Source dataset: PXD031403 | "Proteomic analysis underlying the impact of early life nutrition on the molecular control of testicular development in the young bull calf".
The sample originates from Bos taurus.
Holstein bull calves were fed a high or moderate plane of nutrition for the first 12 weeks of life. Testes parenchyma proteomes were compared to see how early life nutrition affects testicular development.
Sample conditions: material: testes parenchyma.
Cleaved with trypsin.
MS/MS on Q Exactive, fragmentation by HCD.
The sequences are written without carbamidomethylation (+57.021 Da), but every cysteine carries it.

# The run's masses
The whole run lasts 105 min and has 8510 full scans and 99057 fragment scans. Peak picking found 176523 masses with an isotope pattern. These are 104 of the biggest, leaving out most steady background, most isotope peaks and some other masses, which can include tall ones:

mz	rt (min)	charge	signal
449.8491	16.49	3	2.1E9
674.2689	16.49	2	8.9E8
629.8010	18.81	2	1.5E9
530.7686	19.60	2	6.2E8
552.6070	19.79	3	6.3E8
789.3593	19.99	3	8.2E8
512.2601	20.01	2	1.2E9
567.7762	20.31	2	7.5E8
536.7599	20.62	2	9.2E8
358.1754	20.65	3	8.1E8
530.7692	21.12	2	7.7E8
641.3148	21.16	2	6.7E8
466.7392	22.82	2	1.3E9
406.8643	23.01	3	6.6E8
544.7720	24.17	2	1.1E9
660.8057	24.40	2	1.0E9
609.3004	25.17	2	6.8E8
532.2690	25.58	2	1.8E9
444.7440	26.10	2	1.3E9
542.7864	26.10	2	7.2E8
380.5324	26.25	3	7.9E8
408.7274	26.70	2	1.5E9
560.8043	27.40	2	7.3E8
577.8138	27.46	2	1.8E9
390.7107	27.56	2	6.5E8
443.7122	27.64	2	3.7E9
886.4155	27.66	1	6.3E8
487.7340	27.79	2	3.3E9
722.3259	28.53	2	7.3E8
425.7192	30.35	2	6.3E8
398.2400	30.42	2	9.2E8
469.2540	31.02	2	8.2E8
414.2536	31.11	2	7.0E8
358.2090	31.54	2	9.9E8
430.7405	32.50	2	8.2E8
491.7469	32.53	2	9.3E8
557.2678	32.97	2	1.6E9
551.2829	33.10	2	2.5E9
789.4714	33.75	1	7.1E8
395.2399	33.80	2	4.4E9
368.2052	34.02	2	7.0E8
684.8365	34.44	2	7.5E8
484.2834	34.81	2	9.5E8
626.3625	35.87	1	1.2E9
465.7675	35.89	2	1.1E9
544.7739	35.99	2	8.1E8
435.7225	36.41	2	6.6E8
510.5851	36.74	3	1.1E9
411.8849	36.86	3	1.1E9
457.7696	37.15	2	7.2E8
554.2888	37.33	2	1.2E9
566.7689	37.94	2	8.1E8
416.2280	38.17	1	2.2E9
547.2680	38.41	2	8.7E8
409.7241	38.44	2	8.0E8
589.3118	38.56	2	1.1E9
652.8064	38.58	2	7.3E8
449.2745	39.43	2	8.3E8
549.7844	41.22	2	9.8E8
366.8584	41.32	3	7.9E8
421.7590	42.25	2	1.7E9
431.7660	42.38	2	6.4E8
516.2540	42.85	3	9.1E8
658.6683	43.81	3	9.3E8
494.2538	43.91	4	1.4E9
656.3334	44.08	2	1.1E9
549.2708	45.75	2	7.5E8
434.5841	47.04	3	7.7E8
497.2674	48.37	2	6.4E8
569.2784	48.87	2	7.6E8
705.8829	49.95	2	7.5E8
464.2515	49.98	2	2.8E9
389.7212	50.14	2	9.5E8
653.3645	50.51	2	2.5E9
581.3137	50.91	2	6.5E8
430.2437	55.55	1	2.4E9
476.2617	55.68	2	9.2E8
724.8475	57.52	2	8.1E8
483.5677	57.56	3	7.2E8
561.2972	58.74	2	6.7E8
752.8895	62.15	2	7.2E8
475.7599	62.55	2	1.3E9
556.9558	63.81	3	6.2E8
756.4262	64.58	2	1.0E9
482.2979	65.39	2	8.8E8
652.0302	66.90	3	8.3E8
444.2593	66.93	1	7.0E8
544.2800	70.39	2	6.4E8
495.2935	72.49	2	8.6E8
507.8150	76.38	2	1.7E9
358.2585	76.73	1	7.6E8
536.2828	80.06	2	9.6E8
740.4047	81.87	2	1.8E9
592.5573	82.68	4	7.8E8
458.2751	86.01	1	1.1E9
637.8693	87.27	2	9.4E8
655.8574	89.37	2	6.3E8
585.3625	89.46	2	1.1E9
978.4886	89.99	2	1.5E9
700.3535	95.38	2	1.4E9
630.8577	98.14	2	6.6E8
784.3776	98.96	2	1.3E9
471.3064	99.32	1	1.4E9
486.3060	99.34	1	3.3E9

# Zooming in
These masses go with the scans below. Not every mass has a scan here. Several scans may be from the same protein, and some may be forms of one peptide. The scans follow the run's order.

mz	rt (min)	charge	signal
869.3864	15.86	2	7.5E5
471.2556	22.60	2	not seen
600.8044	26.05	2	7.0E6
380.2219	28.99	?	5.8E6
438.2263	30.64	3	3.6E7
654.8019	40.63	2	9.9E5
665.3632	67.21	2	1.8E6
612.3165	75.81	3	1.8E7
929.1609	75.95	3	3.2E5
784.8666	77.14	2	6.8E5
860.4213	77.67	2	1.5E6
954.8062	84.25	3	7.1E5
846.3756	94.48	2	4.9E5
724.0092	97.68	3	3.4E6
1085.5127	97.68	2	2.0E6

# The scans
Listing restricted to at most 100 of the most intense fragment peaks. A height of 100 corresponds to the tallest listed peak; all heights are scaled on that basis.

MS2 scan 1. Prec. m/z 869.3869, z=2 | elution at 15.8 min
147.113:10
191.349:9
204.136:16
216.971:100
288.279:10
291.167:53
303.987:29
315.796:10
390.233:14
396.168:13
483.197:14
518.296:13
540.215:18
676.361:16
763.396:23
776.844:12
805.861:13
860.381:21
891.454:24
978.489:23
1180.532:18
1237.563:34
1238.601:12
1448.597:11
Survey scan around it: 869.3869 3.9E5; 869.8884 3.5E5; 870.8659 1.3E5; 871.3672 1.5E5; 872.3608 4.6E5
Sequences that fit:
#1 AGGGGGGSGSDSGASGTGAVSGK	99%
Peak assignments:
mz,ion
147.11,y1+
204.14,y2+
291.17,y3+
390.23,y4+
396.17,b7-H2O+
483.20,b8-H2O+
518.30,y6+
540.22,b9-H2O+
676.36,y8+
763.40,y9+
776.84,y20++
860.38,p-H2O++
891.45,y11+
978.49,y12+
1180.53,y14+
1237.56,y15+

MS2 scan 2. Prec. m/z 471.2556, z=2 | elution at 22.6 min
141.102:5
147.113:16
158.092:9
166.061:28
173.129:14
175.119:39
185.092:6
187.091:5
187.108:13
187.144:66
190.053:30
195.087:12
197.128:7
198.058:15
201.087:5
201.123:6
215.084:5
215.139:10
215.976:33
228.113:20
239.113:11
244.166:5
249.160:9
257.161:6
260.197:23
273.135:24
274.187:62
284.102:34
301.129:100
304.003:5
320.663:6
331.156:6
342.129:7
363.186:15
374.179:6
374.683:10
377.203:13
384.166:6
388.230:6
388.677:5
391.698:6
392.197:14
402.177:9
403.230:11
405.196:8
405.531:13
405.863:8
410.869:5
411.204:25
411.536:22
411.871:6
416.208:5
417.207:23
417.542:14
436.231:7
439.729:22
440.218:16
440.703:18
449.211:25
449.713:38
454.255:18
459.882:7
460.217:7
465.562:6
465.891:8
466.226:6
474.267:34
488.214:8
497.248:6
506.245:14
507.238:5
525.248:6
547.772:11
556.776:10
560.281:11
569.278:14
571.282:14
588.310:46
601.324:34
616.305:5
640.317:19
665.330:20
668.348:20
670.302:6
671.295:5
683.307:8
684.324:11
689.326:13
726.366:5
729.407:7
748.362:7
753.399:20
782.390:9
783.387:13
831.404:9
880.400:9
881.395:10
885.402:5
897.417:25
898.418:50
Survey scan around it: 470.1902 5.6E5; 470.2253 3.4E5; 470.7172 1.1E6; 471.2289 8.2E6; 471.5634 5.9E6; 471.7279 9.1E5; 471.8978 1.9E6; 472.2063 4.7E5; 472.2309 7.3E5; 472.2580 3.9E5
Sequences that fit: unidentified

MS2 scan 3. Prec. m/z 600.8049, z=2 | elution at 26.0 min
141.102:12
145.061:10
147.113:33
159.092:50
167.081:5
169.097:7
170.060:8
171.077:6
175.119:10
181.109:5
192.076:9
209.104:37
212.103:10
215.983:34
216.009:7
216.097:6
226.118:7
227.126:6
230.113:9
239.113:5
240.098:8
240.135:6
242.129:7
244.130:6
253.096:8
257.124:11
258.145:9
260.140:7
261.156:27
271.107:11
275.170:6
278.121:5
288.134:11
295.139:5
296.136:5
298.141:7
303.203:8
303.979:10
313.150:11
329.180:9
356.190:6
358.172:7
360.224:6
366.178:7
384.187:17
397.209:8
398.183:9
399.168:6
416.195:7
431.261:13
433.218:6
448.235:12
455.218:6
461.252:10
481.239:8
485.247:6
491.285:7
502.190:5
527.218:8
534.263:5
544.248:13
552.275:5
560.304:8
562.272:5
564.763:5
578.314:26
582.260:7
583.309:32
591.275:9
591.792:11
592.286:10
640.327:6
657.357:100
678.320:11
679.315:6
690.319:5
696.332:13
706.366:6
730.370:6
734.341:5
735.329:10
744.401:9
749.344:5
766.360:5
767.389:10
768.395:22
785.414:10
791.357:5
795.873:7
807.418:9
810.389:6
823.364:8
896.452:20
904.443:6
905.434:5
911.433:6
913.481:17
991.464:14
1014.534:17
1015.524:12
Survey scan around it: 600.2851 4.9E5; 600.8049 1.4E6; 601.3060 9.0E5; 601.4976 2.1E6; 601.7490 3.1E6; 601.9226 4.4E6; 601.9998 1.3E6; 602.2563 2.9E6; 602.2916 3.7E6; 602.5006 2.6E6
Sequences that fit:
#1 WTQQPEAVNK	99%
Peak assignments:
mz,ion
147.11,y1+
159.09,imm W
212.10,int(TQ-H2O)
226.12,int(QP)
230.11,int(TQ)
244.13,y2-NH3+
257.12,int(QQ)
260.14,a2+
261.16,y2+
288.13,b2+
298.14,int(PEA)
329.18,y6++
358.17,int(TQQ)
360.22,y3+
397.21,int(PEAV)
398.18,b3-H2O+
399.17,b3-NH3+
416.20,b3+
431.26,y4+
448.24,y8-H2O++
544.25,b4+
560.30,y5+
591.79,p-H2O++
592.29,p-NH3++
640.33,y6-NH3+
657.36,y6+
768.40,y7-NH3+
785.41,y7+
823.36,b7-H2O+
896.45,y8-NH3+
913.48,y8+

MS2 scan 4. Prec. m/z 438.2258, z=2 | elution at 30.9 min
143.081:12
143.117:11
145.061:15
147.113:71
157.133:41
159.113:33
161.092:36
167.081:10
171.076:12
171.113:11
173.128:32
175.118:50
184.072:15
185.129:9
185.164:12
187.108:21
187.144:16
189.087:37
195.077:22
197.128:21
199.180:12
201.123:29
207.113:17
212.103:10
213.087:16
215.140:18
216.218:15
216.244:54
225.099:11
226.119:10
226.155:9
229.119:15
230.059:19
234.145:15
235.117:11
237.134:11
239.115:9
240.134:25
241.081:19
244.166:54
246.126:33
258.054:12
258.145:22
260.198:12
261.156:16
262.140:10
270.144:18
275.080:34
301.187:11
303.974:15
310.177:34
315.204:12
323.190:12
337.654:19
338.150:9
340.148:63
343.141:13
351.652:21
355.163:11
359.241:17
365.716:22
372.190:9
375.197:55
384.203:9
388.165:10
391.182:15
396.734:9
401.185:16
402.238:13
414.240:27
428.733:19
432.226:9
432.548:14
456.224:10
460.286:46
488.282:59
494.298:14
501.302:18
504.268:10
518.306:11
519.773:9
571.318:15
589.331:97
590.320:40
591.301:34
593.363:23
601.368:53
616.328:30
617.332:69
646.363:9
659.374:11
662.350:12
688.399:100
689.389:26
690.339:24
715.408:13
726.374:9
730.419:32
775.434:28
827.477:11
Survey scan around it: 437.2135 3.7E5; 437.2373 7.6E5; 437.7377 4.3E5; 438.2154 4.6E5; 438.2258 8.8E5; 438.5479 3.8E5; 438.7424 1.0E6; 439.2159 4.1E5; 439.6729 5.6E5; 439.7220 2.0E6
Sequences that fit:
#1 CNLIAER	90%
Peak assignments:
mz,ion
175.12,y1+
258.05,b2-NH3+
275.08,b2+
301.19,y5++
375.20,y3+
388.17,b3+
488.28,y4+
601.37,y5+
715.41,y6+
Looks chimeric with: GSLDVSAPK (2+), giving b2+ 145.06, y1+ 147.11, y2+ 244.17, b3+ 258.15, y3+ 315.20, y5+ 501.30, y6+ 616.33

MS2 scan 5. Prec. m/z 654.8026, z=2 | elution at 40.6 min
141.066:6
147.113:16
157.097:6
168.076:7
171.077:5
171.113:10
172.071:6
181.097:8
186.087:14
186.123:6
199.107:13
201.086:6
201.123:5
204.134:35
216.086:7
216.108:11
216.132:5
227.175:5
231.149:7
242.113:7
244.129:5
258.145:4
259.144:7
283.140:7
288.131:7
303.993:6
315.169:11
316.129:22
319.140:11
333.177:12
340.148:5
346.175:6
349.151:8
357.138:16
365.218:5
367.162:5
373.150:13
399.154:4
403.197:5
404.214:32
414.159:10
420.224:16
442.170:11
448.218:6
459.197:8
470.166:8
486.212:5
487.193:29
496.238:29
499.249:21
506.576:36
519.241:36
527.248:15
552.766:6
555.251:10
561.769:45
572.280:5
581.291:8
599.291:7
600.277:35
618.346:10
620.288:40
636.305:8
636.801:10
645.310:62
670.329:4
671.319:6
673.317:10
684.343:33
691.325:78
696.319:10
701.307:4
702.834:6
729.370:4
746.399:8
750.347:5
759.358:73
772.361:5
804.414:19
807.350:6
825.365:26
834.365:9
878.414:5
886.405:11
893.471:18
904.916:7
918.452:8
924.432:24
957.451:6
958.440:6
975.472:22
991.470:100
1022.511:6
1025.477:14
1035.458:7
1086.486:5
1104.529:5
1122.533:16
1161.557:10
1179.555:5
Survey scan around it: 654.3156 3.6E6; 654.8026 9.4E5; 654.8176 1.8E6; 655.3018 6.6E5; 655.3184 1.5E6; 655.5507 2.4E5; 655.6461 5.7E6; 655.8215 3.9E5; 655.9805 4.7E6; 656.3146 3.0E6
Sequences that fit:
#1 ADPTVESEDAFK	90%
Peak assignments:
mz,ion
147.11,y1+
340.15,y6-NH3++
365.22,y3+
367.16,b4-H2O+
552.77,y10-H2O++
561.77,y10++
696.32,y6+
807.35,y7-H2O+
825.37,y7+
924.43,y8+
1025.48,y9+
1104.53,y10-H2O+
1122.53,y10+

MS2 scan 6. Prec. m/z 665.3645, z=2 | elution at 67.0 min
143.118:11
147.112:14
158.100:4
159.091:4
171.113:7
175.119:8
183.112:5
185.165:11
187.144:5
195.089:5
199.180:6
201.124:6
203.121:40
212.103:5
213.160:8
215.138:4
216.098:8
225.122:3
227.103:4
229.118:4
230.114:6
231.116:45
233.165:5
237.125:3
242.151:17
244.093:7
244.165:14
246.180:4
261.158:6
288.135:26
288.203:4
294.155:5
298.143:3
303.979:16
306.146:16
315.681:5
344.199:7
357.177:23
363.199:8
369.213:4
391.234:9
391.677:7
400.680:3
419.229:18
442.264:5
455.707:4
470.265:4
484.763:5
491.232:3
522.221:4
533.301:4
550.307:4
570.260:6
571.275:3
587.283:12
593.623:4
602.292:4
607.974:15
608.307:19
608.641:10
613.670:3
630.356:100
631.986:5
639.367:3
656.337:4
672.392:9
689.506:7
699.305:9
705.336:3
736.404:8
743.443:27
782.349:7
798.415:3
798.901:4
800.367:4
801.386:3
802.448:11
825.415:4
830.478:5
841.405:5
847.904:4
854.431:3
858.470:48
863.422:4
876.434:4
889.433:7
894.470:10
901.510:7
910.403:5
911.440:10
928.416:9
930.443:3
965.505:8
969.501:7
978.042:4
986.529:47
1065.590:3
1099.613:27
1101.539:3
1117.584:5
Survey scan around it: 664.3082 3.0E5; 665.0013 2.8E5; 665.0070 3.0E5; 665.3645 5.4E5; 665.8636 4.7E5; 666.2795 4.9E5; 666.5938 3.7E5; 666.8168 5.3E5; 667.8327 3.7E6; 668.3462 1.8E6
Sequences that fit:
#1 MVIQDIPAVTSR	99%
Peak assignments:
mz,ion
143.12,int(AV-CO)
171.11,int(AV)
175.12,y1+
183.11,int(VT-H2O)
185.17,int(VI-CO)
201.12,int(VT)
203.12,a2+
213.16,int(VI)
216.10,int(QD-CO)
229.12,int(DI)
231.12,b2+
242.15,int(IQ)
244.09,int(QD)
315.68,y6++
344.20,b3+
357.18,int(IQD)
363.20,y3+
369.21,int(PAVT)
484.76,y9-H2O++
533.30,y5+
550.31,y10++
570.26,b5-NH3+
587.28,b5+
630.36,y6+
743.44,y7+
858.47,y8+
969.50,y9-NH3+
986.53,y9+
1099.61,y10+

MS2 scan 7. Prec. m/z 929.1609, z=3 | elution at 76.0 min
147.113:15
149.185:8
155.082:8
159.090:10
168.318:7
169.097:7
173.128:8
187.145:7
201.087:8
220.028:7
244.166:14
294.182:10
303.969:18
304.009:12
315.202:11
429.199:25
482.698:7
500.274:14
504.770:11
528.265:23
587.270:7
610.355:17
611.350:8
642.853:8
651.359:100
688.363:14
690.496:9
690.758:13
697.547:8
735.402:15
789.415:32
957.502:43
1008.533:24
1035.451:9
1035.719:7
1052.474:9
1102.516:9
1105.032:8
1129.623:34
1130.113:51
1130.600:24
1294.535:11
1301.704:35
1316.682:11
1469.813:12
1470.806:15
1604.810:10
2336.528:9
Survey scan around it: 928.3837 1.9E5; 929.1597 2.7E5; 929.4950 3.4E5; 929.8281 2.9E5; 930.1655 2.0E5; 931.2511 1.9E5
Sequences that fit:
#1 VAEEVPPPPEGLTPAPPVPEATPPTPAK	90%
Peak assignments:
mz,ion
147.11,y1+
169.10,int(PA)
201.09,int(AE)
294.18,int(VPP)
315.20,y3+
429.20,b4+
500.27,a5+
504.77,y10++
528.27,b5+
610.36,y6+
642.85,y13-NH3++
651.36,y13++
735.40,y15++
1008.53,y10+
1301.70,y13+
1316.68,b13+
1469.81,y15+
1470.81,y15+ isotope

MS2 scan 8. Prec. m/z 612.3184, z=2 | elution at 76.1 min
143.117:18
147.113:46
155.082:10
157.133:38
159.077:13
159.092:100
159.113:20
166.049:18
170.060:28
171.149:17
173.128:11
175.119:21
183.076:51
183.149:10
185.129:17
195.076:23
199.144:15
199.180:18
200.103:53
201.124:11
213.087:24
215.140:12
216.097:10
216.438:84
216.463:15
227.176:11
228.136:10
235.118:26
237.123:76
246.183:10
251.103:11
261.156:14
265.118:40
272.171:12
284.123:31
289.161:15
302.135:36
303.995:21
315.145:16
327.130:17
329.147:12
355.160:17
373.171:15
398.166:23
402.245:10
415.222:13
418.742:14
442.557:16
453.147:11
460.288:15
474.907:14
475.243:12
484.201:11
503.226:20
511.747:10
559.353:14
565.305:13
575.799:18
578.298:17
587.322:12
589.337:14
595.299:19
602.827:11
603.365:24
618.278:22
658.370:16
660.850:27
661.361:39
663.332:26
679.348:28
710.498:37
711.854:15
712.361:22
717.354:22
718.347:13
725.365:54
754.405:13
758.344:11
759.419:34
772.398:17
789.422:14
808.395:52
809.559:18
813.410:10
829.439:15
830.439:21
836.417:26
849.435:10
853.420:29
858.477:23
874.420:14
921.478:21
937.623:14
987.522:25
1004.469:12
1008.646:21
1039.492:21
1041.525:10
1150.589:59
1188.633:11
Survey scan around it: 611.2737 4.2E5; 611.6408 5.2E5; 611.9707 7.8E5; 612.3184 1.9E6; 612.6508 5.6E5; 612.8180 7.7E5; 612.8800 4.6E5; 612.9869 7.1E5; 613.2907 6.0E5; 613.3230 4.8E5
Sequences that fit:
#1 ALWQFNGM[Oxidation]IK	95%
Peak assignments:
mz,ion
147.11,y1+
157.13,a2+
159.09,imm W
185.13,b2+
511.75,y8-NH3++
578.30,y5+
725.37,y6+
789.42,y7-CH4SO+
853.42,y7+
1039.49,y8+
Looks chimeric with: AQESVGIYEVTHQFVK (3+), giving b2+ 200.10, y2+ 246.18, b3+ 329.15, y5+ 658.37, y6+ 759.42, y7+ 858.48, y8+ 987.52, y9+ 1150.59

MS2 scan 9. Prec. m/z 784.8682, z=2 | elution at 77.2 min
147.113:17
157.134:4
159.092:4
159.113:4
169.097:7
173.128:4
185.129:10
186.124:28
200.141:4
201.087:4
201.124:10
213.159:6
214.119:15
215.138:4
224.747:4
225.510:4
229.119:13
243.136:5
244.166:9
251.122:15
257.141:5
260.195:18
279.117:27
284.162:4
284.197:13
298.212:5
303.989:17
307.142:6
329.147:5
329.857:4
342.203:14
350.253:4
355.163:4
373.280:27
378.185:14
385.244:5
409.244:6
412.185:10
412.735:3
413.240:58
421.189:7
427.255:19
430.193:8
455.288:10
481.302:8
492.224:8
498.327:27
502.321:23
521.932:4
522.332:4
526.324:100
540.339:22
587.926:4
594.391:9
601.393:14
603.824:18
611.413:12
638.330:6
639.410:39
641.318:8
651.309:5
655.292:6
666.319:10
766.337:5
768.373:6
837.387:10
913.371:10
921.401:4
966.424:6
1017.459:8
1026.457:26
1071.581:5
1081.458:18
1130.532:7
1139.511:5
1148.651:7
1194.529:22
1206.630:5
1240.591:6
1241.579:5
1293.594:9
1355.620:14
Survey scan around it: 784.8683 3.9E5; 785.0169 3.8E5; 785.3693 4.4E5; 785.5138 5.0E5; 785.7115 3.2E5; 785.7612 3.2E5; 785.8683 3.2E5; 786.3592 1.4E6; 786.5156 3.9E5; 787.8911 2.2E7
Sequences that fit:
#1 NVDTILEEYANCK	99%
Peak assignments:
mz,ion
147.11,y1+
186.12,a2+
214.12,b2+
307.14,y2+
329.15,b3+
412.19,b4-H2O+
421.19,y3+
430.19,b4+
492.22,y4+
655.29,y5+
768.37,b7-NH3+
913.37,y7+
1026.46,y8+
1130.53,b10-H2O+
1240.59,y10+
1355.62,y11+

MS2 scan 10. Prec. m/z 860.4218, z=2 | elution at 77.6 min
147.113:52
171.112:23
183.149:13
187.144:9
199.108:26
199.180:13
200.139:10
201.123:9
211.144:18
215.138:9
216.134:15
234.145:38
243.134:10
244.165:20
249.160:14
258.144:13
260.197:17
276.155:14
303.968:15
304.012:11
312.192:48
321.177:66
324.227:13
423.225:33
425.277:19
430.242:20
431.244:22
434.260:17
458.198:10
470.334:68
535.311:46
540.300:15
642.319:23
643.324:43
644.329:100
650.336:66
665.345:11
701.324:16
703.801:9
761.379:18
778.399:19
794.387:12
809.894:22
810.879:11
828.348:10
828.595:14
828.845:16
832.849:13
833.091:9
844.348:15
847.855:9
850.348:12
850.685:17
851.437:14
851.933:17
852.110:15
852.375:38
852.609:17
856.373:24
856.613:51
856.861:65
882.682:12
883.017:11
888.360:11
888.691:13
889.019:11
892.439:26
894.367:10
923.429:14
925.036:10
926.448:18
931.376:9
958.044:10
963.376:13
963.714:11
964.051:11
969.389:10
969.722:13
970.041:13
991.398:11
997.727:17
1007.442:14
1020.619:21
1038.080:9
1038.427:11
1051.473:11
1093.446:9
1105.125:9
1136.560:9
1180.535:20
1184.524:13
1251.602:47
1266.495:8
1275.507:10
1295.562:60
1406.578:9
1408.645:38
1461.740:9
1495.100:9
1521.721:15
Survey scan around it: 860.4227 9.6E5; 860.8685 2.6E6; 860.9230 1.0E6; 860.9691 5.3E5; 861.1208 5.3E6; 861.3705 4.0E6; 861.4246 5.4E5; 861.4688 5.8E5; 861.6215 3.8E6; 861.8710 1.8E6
Sequences that fit:
#1 TPLLDEQEEEIFEK	99%
Peak assignments:
mz,ion
147.11,y1+
171.11,a2+
199.11,b2+
258.14,y2-H2O+
276.16,y2+
312.19,b3+
324.23,int(PLL)
423.23,y3+
425.28,b4+
540.30,b5+
665.35,y5+
761.38,y12++
794.39,y6+
809.89,y13++
923.43,y7+
926.45,b8+
1180.54,y9+
1184.52,b10+
1295.56,y10+
1408.65,y11+
1521.72,y12+

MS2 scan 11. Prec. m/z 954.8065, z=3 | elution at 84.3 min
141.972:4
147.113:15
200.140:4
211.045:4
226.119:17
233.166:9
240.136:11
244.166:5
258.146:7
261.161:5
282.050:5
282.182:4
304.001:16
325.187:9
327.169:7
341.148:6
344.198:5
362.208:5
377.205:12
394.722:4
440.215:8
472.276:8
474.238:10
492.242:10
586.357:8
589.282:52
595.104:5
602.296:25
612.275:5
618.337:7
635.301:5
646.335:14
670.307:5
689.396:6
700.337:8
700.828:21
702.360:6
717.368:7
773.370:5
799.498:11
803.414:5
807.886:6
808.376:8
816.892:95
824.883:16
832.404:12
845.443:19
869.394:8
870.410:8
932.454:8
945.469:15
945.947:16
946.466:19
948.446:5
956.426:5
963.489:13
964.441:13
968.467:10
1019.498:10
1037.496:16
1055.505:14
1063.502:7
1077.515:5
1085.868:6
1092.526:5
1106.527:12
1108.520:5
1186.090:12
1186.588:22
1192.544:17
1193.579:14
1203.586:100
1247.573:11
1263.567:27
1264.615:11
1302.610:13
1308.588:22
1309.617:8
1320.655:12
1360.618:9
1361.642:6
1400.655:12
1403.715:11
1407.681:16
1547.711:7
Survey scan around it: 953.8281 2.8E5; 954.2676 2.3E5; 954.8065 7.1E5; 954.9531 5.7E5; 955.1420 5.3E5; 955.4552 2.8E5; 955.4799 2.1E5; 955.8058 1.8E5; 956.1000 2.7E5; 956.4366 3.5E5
Sequences that fit:
#1 ASVFSPPSSQDSGLVSLPSSSPIGNESTK	90%
Peak assignments:
mz,ion
147.11,y1+
240.14,b3-H2O+
258.15,b3+
474.24,b5-H2O+
492.24,b5+
602.30,y12++
635.30,y6+
702.36,y14++
773.37,b8+
845.44,y8+
932.45,y9+
1019.50,y10+
1106.53,y11+
1186.09,y24++
1186.59,y24++ isotope
1203.59,y12+
1247.57,b13+
1360.62,b14+
1403.72,y14+

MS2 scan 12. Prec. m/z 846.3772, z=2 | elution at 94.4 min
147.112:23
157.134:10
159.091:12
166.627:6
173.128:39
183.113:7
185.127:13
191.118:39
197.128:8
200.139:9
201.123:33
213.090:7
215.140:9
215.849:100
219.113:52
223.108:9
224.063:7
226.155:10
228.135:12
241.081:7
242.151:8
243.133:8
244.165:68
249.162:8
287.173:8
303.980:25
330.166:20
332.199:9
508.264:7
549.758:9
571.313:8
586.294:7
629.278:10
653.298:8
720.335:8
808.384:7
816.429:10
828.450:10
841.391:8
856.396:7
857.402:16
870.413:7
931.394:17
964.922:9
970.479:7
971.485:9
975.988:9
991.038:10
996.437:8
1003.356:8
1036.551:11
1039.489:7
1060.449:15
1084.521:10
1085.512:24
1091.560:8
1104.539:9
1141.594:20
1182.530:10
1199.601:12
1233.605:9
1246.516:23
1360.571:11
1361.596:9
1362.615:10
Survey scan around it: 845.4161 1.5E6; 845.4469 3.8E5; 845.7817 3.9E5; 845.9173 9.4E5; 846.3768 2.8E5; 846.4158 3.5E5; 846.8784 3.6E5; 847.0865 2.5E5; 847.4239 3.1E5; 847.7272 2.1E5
Sequences that fit:
#1 FALNGEEFMM[Oxidation]FDPK	95%
Peak assignments:
mz,ion
147.11,y1+
191.12,a2+
219.11,b2+
226.16,y2-H2O+
244.17,y2+
332.20,b3+
653.30,y5+
720.34,y6-CH4SO+
931.39,y7+
1060.45,y8+
1246.52,y10+
1360.57,y11+

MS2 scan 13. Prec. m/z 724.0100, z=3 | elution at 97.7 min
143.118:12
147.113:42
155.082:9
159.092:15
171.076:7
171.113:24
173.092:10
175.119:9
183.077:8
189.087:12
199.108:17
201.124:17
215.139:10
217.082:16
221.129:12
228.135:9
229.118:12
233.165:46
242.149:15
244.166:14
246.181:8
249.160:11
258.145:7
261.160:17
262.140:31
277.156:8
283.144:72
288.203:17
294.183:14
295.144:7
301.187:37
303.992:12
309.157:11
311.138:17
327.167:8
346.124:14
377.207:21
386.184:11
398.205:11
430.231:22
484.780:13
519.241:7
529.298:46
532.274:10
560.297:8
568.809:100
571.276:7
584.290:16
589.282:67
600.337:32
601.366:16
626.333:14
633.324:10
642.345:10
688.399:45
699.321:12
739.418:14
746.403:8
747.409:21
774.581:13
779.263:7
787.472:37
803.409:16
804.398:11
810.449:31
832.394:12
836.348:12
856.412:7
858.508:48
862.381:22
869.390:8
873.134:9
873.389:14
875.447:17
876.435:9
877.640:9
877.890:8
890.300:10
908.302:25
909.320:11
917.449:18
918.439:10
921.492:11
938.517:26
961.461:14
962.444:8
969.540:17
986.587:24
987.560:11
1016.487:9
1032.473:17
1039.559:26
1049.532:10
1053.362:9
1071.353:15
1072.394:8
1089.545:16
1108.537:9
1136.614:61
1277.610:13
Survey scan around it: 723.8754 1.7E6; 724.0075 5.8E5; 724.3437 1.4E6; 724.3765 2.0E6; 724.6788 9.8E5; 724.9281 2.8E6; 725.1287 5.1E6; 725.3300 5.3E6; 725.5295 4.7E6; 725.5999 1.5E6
Sequences that fit:
#1 CTDESWEYLQAVSNQLVK	99%
Peak assignments:
mz,ion
147.11,y1+
159.09,imm W
244.17,y4++
246.18,y2+
301.19,y5++
484.78,y9-H2O++
601.37,y5+
688.40,y6+
779.26,b6+
787.47,y7+
858.51,y8+
890.30,b7-H2O+
908.30,b7+
969.54,y9-NH3+
1053.36,b8-H2O+

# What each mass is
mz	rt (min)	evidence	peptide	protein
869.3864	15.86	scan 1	AGGGGGGSGSDSGASGTGAVSGK	DMRT1
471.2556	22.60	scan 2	no label	-
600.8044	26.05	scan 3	WTQQPEAVNK	FCGRT
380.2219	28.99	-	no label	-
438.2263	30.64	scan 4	CNLIAER	DMRT1
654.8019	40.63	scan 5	ADPTVESEDAFK	MORF4L2
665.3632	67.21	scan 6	MVIQDIPAVTSR	DMRT1
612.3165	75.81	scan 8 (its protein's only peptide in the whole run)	ALWQFNGM[Oxidation]IK	PLA2G1B (rests on one peptide)
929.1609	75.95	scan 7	VAEEVPPPPEGLTPAPPVPEATPPTPAK	CASC3
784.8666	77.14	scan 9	NVDTILEEYANCK	MORF4L2
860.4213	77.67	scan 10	TPLLDEQEEEIFEK	ATP2B4
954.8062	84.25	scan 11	ASVFSPPSSQDSGLVSLPSSSPIGNESTK	a variant or close relative of DMRT1
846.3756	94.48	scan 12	FALNGEEFMM[Oxidation]FDPK	FCGRT
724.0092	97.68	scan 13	CTDESWEYLQAVSNQLVK	ApoN
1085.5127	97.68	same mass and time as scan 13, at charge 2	CTDESWEYLQAVSNQLVK	ApoN

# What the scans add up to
- Scans 1, 4, 6 and 11: 4 peptides of Doublesex and mab-3 related transcription factor 1 (DMRT1, C0LZJ1) or of its close relatives.
- Scans 3 and 12: 2 peptides of IgG receptor FcRn large subunit p51 (FCGRT, F6R592). These scans cover residues 143-156 and 174-183 of its 365 residues.
- Scans 5 and 9: 2 peptides of Mortality factor 4-like protein 2 (MORF4L2, A6H7C1). These scans cover residues 104-115 and 153-165 of its 287 residues.